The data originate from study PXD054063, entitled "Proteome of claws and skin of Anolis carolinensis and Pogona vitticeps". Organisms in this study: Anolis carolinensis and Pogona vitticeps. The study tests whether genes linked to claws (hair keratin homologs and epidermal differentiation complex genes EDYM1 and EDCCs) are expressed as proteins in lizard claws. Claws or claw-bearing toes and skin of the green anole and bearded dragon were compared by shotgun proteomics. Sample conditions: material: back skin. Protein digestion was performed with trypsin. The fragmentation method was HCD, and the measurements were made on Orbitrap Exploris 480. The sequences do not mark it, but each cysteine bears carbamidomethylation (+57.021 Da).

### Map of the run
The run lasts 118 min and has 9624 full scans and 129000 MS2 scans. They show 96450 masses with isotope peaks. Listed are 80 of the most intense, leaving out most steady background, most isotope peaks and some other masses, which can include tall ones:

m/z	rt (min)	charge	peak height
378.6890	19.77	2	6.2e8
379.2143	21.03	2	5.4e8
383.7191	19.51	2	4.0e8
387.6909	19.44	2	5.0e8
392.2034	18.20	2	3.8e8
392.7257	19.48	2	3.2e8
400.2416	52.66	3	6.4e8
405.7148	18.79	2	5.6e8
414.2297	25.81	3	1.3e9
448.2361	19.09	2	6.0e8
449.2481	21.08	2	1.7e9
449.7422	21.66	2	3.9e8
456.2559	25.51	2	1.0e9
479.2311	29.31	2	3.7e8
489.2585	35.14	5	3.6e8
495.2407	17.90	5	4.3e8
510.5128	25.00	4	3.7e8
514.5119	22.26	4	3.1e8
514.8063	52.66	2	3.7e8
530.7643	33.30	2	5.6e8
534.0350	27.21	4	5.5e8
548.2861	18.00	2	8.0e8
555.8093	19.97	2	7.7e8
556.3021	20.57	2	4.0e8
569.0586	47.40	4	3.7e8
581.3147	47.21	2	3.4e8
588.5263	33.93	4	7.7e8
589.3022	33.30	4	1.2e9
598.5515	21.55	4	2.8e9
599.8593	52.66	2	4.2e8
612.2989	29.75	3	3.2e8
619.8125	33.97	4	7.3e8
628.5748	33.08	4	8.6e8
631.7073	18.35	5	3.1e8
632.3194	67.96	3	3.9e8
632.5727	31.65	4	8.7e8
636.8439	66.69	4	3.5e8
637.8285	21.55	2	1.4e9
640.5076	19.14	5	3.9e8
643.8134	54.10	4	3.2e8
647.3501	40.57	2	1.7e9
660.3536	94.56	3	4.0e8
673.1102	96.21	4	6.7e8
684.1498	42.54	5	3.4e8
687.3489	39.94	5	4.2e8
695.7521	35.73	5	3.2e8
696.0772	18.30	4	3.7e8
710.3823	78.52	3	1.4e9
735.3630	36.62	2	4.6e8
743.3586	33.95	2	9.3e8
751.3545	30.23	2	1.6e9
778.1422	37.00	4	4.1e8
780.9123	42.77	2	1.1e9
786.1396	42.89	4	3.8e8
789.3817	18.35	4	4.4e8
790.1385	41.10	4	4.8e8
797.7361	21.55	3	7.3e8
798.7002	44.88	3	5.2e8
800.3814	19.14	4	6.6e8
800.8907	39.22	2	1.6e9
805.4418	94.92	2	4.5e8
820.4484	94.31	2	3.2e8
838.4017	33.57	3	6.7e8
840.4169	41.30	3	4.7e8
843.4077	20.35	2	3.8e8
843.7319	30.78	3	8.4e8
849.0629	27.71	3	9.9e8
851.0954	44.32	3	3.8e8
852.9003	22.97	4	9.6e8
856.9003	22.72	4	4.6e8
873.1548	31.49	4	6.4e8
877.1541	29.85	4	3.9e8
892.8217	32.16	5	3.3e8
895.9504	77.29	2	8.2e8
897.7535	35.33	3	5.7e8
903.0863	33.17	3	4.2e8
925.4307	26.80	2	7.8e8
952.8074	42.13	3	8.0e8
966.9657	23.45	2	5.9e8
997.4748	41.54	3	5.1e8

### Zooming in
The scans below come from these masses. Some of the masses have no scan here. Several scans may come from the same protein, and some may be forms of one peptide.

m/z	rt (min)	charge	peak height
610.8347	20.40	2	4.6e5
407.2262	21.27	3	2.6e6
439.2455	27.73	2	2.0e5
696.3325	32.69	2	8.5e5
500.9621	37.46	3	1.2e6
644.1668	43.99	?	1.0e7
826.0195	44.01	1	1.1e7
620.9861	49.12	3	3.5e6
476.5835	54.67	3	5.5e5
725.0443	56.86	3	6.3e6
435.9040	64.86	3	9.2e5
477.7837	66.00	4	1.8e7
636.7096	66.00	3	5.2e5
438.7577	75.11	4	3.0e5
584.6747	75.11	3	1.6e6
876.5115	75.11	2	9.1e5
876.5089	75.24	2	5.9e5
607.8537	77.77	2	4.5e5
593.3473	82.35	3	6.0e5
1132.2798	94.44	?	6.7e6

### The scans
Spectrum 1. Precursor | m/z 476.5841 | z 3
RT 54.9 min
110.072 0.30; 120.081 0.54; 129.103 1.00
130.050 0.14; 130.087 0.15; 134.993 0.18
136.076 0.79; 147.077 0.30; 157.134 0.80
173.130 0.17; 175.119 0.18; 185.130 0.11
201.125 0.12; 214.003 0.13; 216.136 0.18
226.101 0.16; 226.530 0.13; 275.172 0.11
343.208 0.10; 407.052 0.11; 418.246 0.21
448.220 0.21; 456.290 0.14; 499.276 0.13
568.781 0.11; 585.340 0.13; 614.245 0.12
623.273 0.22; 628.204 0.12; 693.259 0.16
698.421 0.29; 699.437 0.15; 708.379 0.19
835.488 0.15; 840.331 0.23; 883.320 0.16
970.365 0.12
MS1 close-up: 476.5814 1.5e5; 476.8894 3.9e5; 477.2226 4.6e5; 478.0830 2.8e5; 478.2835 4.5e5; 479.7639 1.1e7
Candidate peptides:
1. ESYNVHLELPAR [99%]
From: Nidogen-2 isoform X1 (NID2, A0ABM5FC32)
Marked peaks: 136.076 is imm Y | 110.072 is imm H | 698.421 is y6 | 418.246 is y7^2+ | 175.119 is y1 | 835.488 is y7 | 456.290 is y4 | 585.340 is y5 | 343.208 is y3

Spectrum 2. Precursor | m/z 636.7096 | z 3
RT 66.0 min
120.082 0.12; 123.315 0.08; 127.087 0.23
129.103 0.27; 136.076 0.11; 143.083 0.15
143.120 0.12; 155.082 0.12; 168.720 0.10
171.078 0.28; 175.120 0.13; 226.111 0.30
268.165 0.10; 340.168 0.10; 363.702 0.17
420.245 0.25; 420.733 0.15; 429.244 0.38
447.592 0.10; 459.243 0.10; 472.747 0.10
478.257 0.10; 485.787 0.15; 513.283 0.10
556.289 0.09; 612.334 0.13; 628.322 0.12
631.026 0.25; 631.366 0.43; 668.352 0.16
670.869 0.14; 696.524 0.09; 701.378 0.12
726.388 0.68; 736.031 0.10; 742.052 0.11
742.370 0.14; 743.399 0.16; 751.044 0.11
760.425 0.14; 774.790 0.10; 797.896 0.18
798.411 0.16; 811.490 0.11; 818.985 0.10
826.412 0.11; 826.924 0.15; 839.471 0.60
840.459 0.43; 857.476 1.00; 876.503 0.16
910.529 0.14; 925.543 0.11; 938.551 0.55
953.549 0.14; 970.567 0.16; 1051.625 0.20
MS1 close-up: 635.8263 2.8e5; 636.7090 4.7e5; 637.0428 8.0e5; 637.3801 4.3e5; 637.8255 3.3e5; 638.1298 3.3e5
Candidate peptides:
1. RVGEAVNLVIPFQGRPR [90%]
From: Myosin-binding protein C, slow-type isoform X1 (MYBPC1, A0A6J0U5T7)
Marked peaks: 857.476 is y7 | 726.388 is b7 | 839.471 is b8 | 938.551 is b9 | 631.366 is prec-NH3^3+ M+1 | 840.459 is y7-NH3 | 429.244 is y7^2+ | 420.245 is b8^2+ | 631.026 is prec-NH3^3+ | 1051.625 is b10 | 363.702 is b7^2+ | 743.399 is y6-NH3 | 970.567 is y8 | 876.503 is y16^2+ | 420.733 is y7-NH3^2+ | 485.787 is y8^2+ | 760.425 is y6 | 953.549 is y8-NH3 | 175.120 is y1 | 120.082 is imm F | 811.490 is a8 | 513.283 is b5 | 818.985 is b15^2+

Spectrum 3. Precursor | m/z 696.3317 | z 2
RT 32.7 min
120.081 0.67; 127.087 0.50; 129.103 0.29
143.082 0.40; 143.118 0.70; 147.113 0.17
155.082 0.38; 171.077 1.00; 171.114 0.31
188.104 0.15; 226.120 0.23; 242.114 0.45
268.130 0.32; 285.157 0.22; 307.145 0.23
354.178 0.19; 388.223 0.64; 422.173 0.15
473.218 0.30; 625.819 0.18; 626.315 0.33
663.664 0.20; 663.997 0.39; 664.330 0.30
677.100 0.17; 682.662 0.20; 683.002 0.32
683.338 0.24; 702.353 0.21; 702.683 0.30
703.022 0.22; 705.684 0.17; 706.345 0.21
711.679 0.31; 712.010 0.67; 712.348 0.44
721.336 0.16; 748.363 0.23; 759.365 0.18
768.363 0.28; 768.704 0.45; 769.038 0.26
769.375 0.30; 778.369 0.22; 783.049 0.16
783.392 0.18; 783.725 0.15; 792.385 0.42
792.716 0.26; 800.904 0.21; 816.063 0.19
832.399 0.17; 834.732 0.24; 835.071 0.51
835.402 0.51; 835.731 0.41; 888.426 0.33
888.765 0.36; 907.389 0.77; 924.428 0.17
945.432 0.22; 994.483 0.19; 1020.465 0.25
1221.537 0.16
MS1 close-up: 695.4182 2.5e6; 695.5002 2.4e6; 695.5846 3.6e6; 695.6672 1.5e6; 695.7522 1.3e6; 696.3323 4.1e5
Candidate peptides:
1. AVNSLGEAEVDCK [99%]
From: Myosin-binding protein C, slow-type isoform X1 (MYBPC1, A0A6J0U5T7)
Marked peaks: 907.389 is y8 | 143.118 is a2 | 268.130 is b3-NH3 | 171.114 is b2 | 129.103 is y1-H2O | 1020.465 is y9 | 307.145 is y2 | 285.157 is b3 | 354.178 is b4-H2O | 147.113 is y1 | 1221.537 is y11 | 422.173 is y3

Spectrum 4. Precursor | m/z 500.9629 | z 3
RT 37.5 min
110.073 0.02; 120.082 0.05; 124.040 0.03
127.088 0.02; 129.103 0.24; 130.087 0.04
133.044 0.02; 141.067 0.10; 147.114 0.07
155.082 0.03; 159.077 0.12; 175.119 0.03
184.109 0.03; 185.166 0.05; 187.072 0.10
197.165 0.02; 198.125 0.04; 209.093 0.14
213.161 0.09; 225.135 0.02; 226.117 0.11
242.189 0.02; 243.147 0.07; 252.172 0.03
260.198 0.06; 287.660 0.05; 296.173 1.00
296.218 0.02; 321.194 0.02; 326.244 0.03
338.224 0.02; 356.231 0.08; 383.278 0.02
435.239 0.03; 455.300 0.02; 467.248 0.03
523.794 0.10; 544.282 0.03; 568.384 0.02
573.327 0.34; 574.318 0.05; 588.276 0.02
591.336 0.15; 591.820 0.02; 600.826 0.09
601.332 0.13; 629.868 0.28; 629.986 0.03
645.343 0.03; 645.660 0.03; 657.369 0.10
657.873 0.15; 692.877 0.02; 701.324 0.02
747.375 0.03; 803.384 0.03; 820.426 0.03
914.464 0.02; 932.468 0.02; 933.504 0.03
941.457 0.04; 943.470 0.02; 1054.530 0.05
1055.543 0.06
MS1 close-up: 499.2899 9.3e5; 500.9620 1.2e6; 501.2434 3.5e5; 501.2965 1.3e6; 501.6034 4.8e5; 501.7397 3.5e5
Candidate peptides:
1. NKIVIINDPRYR [99%]
From: Myosin-binding protein C, slow-type isoform X1 (MYBPC1, A0A6J0U5T7)
Marked peaks: 296.173 is y4^2+ | 573.327 is y9^2+ | 629.868 is y10^2+ | 591.336 is y4 | 226.117 is b2-NH3 | 523.794 is y8^2+ | 213.161 is int(IV) | 356.231 is b3 | 243.147 is b2 | 574.318 is y4-NH3 | 287.660 is y4-NH3^2+ | 185.166 is int(IV-CO) | 175.119 is y1 | 803.384 is y6-NH3 | 467.248 is y7^2+ | 326.244 is int(IVI) | 568.384 is b5 | 455.300 is b4 | 338.224 is b3-H2O | 242.189 is int(KI) | 225.135 is b2-H2O

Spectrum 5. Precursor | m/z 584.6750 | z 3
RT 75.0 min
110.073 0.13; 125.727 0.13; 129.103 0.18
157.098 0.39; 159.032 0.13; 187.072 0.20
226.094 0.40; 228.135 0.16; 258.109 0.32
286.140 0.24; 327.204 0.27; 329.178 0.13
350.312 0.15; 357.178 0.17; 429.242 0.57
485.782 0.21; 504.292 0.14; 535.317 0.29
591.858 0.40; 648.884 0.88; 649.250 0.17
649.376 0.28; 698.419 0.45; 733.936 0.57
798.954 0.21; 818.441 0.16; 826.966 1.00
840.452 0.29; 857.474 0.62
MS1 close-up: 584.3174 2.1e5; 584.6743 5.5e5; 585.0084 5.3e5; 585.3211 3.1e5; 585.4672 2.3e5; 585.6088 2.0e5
Compared with scan 2, the neutral mass is about 156.10 Da lighter. The peaks in common include scan 2's y7, y7^2+ and y8^2+. Moved by the same mass: scan 2's b5 to 357.178 (b4 here).
Candidate peptides:
1. VGEAVNLVIPFQGRPR [99%]
From: Myosin-binding protein C, slow-type isoform X1 (MYBPC1, A0A6J0U5T7)
Marked peaks: 826.966 is y15^2+ | 648.884 is y11^2+ | 857.474 is y7 | 733.936 is y13^2+ | 429.242 is y7^2+ | 698.419 is y12^2+ | 591.858 is y10^2+ | 157.098 is b2 | 258.109 is int(GEA) | 535.317 is y9^2+ | 840.452 is y7-NH3 | 327.204 is int(VNL) | 286.140 is b3 | 485.782 is y8^2+ | 187.072 is int(GE) | 129.103 is a2 | 357.178 is b4 | 228.135 is int(NL)

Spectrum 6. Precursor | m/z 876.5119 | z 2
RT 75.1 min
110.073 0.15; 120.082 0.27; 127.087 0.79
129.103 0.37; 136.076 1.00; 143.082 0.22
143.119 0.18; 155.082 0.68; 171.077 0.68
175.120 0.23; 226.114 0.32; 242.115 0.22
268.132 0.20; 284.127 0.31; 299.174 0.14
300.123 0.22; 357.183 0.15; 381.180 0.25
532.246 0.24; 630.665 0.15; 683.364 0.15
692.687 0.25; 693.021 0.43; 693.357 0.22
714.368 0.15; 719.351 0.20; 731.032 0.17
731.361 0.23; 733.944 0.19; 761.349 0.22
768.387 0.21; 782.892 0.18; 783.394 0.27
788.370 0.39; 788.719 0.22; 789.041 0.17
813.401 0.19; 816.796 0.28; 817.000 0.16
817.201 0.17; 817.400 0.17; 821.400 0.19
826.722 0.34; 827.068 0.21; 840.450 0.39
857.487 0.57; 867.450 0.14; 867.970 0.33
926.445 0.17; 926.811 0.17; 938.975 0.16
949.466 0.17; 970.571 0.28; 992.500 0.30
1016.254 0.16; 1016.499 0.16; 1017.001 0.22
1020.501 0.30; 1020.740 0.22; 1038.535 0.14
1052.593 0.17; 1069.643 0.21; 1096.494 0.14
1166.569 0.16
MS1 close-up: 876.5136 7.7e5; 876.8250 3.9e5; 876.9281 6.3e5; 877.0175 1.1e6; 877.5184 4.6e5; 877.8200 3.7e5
Same neutral mass as scan 5, in a different charge state and at about the same time. Shared peaks include scan 5's b4, y7 and y13^2+.
Candidate peptides:
1. VGEAVNLVIPFQGRPR [90%]
From: Myosin-binding protein C, slow-type isoform X1 (MYBPC1, A0A6J0U5T7)
Marked peaks: 857.487 is y7 | 840.450 is y7-NH3 | 129.103 is a2 | 970.571 is y8 | 120.082 is imm F | 175.120 is y1 | 1069.643 is y9 | 268.132 is b3-H2O | 733.944 is y13^2+ | 357.183 is b4

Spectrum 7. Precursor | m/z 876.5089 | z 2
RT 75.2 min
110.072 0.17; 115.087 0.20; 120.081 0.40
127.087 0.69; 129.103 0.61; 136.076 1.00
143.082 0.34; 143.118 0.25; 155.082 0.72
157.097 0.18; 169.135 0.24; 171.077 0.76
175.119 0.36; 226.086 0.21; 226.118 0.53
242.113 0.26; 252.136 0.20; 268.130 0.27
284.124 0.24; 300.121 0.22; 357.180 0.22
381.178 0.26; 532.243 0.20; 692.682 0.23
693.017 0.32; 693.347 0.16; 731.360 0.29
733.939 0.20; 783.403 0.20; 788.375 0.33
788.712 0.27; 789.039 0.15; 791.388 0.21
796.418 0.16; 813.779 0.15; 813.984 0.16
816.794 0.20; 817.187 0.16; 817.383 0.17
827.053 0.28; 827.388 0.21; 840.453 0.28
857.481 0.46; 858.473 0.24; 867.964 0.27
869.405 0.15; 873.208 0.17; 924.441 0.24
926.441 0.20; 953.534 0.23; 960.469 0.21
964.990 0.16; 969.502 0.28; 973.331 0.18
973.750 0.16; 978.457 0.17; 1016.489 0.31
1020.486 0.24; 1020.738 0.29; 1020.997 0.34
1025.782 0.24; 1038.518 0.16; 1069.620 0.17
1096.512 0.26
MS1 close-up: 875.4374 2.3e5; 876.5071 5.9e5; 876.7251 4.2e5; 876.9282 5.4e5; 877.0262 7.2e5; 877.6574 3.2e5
The same neutral mass as scan 5, in a different charge state and at about the same time. Shared peaks include that scan's b2, b4, y7 and y13^2+.
Candidate peptides:
1. VGEAVNLVIPFQGRPR [90%]
From: Myosin-binding protein C, slow-type isoform X1 (MYBPC1, A0A6J0U5T7)
Marked peaks: 129.103 is a2 | 857.481 is y7 | 120.081 is imm F | 175.119 is y1 | 840.453 is y7-NH3 | 268.130 is b3-H2O | 953.534 is y8-NH3 | 357.180 is b4 | 733.939 is y13^2+ | 157.097 is b2 | 1069.620 is y9

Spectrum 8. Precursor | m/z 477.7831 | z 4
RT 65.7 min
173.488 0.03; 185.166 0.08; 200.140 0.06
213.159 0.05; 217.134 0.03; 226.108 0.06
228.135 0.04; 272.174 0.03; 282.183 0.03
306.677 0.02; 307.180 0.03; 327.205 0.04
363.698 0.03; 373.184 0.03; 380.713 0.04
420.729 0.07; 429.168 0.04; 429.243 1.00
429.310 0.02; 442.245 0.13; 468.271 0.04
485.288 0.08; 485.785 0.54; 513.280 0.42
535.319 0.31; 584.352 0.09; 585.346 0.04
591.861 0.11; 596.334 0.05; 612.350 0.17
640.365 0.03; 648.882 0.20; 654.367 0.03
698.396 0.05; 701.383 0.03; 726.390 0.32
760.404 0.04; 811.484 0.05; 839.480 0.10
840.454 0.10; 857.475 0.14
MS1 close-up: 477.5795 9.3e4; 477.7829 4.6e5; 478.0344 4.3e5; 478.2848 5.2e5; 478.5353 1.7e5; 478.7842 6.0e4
The same neutral mass as scan 2, at another charge and at about the same time. The peaks in common include scan 2's b5, b7, b7^2+, b8, y7, y7^2+ and y8^2+.
Candidate peptides:
1. RVGEAVNLVIPFQGRPR [99%]
From: Myosin-binding protein C, slow-type isoform X1 (MYBPC1, A0A6J0U5T7)
Marked peaks: 429.243 is y7^2+ | 485.785 is y8^2+ | 513.280 is b5 | 726.390 is b7 | 535.319 is y9^2+ | 648.882 is y11^2+ | 612.350 is b6 | 857.475 is y7 | 442.245 is b4 | 591.861 is y10^2+ | 839.480 is b8 | 840.454 is y7-NH3 | 584.352 is a6 | 485.288 is y4 | 185.166 is int(LV-CO) | 420.729 is y7-NH3^2+ | 200.140 is int(NL-CO) | 213.159 is int(LV) | 698.396 is a7 | 596.334 is y5-NH3 | 811.484 is a8 | 380.713 is y6^2+ | 228.135 is int(NL) | 468.271 is y4-NH3 | 327.205 is int(VNL) | 272.174 is y2 | 363.698 is b7^2+ | 307.180 is y5^2+ | 640.365 is y11-NH3^2+ | 306.677 is b6^2+

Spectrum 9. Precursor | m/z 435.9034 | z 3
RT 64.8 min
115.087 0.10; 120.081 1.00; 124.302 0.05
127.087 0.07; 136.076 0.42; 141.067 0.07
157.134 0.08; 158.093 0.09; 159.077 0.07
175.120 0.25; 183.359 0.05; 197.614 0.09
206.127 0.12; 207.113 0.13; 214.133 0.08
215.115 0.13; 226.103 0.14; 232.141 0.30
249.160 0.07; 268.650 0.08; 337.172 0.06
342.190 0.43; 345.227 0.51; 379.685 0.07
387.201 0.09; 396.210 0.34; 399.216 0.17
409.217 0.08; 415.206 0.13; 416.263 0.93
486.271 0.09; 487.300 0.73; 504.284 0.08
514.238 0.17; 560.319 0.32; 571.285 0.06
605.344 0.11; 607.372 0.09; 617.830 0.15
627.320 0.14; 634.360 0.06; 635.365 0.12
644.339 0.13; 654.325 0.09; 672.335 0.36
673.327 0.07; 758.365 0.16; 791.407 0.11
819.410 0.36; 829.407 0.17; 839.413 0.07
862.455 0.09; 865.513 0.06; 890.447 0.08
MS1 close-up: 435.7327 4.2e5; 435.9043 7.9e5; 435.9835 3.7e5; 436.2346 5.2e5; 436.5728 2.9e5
Candidate peptides:
1. ADLRDTFAALGR [99%]
From: Myosin regulatory light chain 10 (MYL10, A0ABM5EMK8)
Marked peaks: 120.081 is imm F | 416.263 is y4 | 487.300 is y5 | 345.227 is y3 | 819.410 is b7 | 672.335 is b6 | 560.319 is y10^2+ | 232.141 is y2 | 175.120 is y1 | 617.830 is y11^2+ | 215.115 is y2-NH3 | 644.339 is a6 | 791.407 is a7 | 486.271 is int(LRDT) | 158.093 is y1-NH3 | 654.325 is b6-H2O | 890.447 is b8 | 159.077 is a2 | 634.360 is y6 | 571.285 is b5
Another precursor seems to contribute: GRQPPVLYAMLDHSR/4 at m/z 435.73, with 342.190 is b3 | 514.238 is y4 | 627.320 is y5 | 635.365 is b6 | 758.365 is y6 | 829.407 is y7

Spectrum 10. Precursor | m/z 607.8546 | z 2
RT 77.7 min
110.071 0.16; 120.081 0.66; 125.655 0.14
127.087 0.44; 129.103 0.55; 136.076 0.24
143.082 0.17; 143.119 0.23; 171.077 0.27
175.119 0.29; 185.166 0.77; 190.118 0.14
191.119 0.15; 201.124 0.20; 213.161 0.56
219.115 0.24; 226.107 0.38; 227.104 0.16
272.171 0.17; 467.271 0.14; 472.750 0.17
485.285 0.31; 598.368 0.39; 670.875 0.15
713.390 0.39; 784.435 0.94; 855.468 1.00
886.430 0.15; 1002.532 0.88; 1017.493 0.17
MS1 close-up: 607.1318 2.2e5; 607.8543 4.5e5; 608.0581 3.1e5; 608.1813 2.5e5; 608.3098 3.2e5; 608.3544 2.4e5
Candidate peptides:
1. VLFAADLVNPR [99%]
From: Nidogen-2 isoform X1 (NID2, A0ABM5FC32)
Marked peaks: 855.468 is y8 | 784.435 is y7 | 1002.532 is y9 | 185.166 is a2 | 120.081 is imm F | 213.161 is b2 | 598.368 is y5 | 713.390 is y6 | 485.285 is y4 | 175.119 is y1 | 219.115 is int(FA) | 143.082 is int(AA) | 272.171 is y2 | 191.119 is int(FA-CO) | 467.271 is y4-H2O

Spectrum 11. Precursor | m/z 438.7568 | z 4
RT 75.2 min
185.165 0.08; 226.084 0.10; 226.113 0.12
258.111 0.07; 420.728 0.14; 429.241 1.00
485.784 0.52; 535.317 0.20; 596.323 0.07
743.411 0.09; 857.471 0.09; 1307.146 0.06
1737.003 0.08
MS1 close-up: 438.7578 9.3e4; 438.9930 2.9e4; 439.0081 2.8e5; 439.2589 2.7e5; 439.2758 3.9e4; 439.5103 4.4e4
Same neutral mass as scan 5, in a different charge state and at about the same time. Recurring here: that scan's y7, y7^2+, y8^2+ and y9^2+.
Candidate peptides:
1. VGEAVNLVIPFQGRPR [60%]
2. none of these [40%]
From: Myosin-binding protein C, slow-type isoform X1 (MYBPC1, A0A6J0U5T7), if the peptide is right
Marked peaks: 429.241 is y7^2+ | 485.784 is y8^2+ | 535.317 is y9^2+ | 420.728 is y7-NH3^2+ | 857.471 is y7 | 258.111 is int(GEA) | 596.323 is y5-NH3

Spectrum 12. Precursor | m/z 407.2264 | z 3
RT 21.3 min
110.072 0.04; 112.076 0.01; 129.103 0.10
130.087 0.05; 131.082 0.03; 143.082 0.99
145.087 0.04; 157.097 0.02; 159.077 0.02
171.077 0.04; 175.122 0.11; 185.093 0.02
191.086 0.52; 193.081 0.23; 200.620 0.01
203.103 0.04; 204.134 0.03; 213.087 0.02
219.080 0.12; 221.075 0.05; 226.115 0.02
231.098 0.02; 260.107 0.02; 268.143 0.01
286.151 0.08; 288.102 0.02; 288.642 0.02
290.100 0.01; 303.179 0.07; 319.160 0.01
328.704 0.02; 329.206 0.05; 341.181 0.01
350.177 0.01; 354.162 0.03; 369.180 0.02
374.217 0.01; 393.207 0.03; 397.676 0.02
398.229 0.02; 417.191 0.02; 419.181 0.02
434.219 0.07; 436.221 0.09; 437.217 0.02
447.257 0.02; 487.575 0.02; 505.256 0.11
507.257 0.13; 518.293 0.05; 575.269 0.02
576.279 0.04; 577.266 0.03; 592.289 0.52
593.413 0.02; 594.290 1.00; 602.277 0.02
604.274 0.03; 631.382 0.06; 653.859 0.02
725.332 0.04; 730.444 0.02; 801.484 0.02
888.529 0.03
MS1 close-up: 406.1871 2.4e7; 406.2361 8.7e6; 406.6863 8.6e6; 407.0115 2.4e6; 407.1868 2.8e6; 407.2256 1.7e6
Candidate peptides:
1. TTESAVIAKDGK [90%]
From: Myosin-binding protein C, slow-type isoform X1 (MYBPC1, A0A6J0U5T7)
Marked peaks: 129.103 is y1-H2O | 631.382 is y6 | 130.087 is y1-NH3 | 518.293 is y5 | 203.103 is b2 | 888.529 is y9 | 204.134 is y2 | 419.181 is b4 | 730.444 is y7 | 447.257 is y4 | 801.484 is y8 | 185.093 is b2-H2O | 319.160 is y3

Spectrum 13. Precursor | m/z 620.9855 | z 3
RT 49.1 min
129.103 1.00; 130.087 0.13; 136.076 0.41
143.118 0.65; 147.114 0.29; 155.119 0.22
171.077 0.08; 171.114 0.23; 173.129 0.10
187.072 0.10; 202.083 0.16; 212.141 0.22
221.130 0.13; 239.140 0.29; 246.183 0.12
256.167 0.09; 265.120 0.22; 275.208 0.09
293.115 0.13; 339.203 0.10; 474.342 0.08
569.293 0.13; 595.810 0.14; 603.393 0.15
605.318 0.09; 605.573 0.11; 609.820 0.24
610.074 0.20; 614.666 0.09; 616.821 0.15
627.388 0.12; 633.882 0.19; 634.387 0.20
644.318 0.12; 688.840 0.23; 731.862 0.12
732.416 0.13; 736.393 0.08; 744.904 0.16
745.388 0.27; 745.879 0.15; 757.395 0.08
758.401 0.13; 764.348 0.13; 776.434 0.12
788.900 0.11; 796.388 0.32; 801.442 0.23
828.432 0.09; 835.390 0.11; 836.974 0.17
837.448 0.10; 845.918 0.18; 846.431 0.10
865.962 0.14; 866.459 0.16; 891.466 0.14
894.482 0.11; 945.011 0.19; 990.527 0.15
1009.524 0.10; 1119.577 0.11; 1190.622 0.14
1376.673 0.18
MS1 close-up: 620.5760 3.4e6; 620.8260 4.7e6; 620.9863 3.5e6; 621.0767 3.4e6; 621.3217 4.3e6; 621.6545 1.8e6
Compared with scan 3, the neutral mass is about 469.29 Da heavier. Recurring here: scan 3's b2 and y1. Moved by the same mass: that scan's y2 to 776.434 (y6 here), y3 to 891.466 (y7 here), y8 to 1376.673 (y12 here).
Candidate peptides:
1. AVNSLGEAEVDCKLEVK [99%]
From: Myosin-binding protein C, slow-type isoform X1 (MYBPC1, A0A6J0U5T7)
Marked peaks: 129.103 is y1-H2O | 143.118 is a2 | 147.114 is y1 | 745.388 is y13^2+ | 688.840 is y12^2+ | 171.114 is b2 | 1376.673 is y12 | 845.918 is y15^2+ | 990.527 is y8 | 891.466 is y7 | 595.810 is y10^2+ | 1190.622 is y10 | 130.087 is y1-NH3 | 246.183 is y2 | 776.434 is y6 | 788.900 is y14^2+ | 1119.577 is y9

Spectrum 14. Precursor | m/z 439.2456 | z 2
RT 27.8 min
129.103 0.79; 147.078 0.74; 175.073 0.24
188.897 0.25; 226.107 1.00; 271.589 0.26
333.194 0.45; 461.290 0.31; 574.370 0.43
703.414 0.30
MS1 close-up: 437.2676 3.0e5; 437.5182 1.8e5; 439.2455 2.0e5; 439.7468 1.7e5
Candidate peptides:
1. SSEIKWK [95%]
From: Protein SET isoform X1 (SET, A0A6J0TPN8)
Marked peaks: 129.103 is y1-H2O | 147.078 is a2 | 333.194 is y2 | 574.370 is y4 | 461.290 is y3 | 703.414 is y5 | 175.073 is b2

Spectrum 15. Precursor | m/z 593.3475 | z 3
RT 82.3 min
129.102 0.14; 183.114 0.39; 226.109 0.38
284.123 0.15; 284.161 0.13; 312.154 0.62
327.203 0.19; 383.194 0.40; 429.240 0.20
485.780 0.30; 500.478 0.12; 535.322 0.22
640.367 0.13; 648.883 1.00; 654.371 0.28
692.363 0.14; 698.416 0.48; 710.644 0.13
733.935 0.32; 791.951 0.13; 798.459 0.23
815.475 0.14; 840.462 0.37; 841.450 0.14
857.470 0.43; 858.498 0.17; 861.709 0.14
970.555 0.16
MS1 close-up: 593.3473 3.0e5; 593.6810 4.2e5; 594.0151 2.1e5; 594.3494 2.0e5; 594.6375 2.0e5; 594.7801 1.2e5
Candidate peptides:
1. [+26.0157]-VGEAVNLVIPFQGRPR [40%]
2. none of these [60%]
From: Myosin-binding protein C, slow-type isoform X1 (MYBPC1, A0A6J0U5T7), if the peptide is right
Marked peaks: 648.883 is y11^2+ | 312.154 is b3 | 698.416 is y12^2+ | 857.470 is y7 | 383.194 is b4 | 183.114 is b2 | 840.462 is y7-NH3 | 733.935 is y13^2+ | 485.780 is y8^2+ | 798.459 is y14^2+ | 535.322 is y9^2+ | 429.240 is y7^2+ | 327.203 is int(VNL) | 970.555 is y8 | 692.363 is b7-NH3 | 284.161 is a3 | 640.367 is y11-NH3^2+

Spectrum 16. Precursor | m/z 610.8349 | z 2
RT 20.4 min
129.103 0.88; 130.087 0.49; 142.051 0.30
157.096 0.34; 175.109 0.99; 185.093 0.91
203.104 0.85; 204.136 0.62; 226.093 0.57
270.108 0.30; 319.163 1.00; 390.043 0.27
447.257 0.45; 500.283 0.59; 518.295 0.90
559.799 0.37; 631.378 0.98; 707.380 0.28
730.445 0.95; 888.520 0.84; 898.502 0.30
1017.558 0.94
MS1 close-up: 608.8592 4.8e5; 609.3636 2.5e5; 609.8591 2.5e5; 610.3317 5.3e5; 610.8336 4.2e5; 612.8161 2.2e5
Candidate peptides:
1. TTESAVIAKDGK at M+1 [99%]
From: Myosin-binding protein C, slow-type isoform X1 (MYBPC1, A0A6J0U5T7)
Marked peaks: 319.163 is y3 | 175.109 is a2 | 631.378 is y6 | 730.445 is y7 | 1017.558 is y10 | 185.093 is b2-H2O | 518.295 is y5 | 129.103 is y1-H2O | 203.104 is b2 | 888.520 is y9 | 204.136 is y2 | 500.283 is y5-H2O | 130.087 is y1-NH3 | 447.257 is y4 | 559.799 is y11^2+

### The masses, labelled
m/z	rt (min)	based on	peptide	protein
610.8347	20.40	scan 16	TTESAVIAKDGK at M+1	MYBPC1
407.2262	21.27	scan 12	TTESAVIAKDGK	MYBPC1
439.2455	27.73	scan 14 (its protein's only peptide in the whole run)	SSEIKWK	SET (rests on one peptide)
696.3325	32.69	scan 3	AVNSLGEAEVDCK	MYBPC1
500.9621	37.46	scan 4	NKIVIINDPRYR	MYBPC1
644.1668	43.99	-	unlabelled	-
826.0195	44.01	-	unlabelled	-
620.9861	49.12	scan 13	AVNSLGEAEVDCKLEVK	MYBPC1
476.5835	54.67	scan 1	ESYNVHLELPAR	NID2
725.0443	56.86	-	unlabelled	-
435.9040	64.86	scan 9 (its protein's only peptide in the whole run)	ADLRDTFAALGR	MYL10 (rests on one peptide)
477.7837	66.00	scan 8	RVGEAVNLVIPFQGRPR	MYBPC1
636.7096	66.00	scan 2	RVGEAVNLVIPFQGRPR	MYBPC1
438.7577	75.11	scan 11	VGEAVNLVIPFQGRPR (uncertain)	MYBPC1, if the peptide is right
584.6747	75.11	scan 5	VGEAVNLVIPFQGRPR	MYBPC1
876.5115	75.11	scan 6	VGEAVNLVIPFQGRPR	MYBPC1
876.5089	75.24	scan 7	VGEAVNLVIPFQGRPR	MYBPC1
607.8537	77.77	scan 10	VLFAADLVNPR	NID2
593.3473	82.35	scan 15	[+26.0157]-VGEAVNLVIPFQGRPR (only a guess)	MYBPC1, if the peptide is right
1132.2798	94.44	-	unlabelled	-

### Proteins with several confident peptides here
- Scans 1 and 10: 2 peptides of Nidogen-2 isoform X1 (NID2, A0ABM5FC32). These scans cover residues 211-222 and 1232-1242 of its 1386 residues.
- Scans 2, 3, 4, 5, 6, 7, 8, 12, 13 and 16: 6 peptides of Myosin-binding protein C, slow-type isoform X1 (MYBPC1, A0A6J0U5T7). These scans cover residues 924-940, 1092-1103, 1155-1166 and 1193-1209 of its 1243 residues. Scans 11 and 15 may belong here too.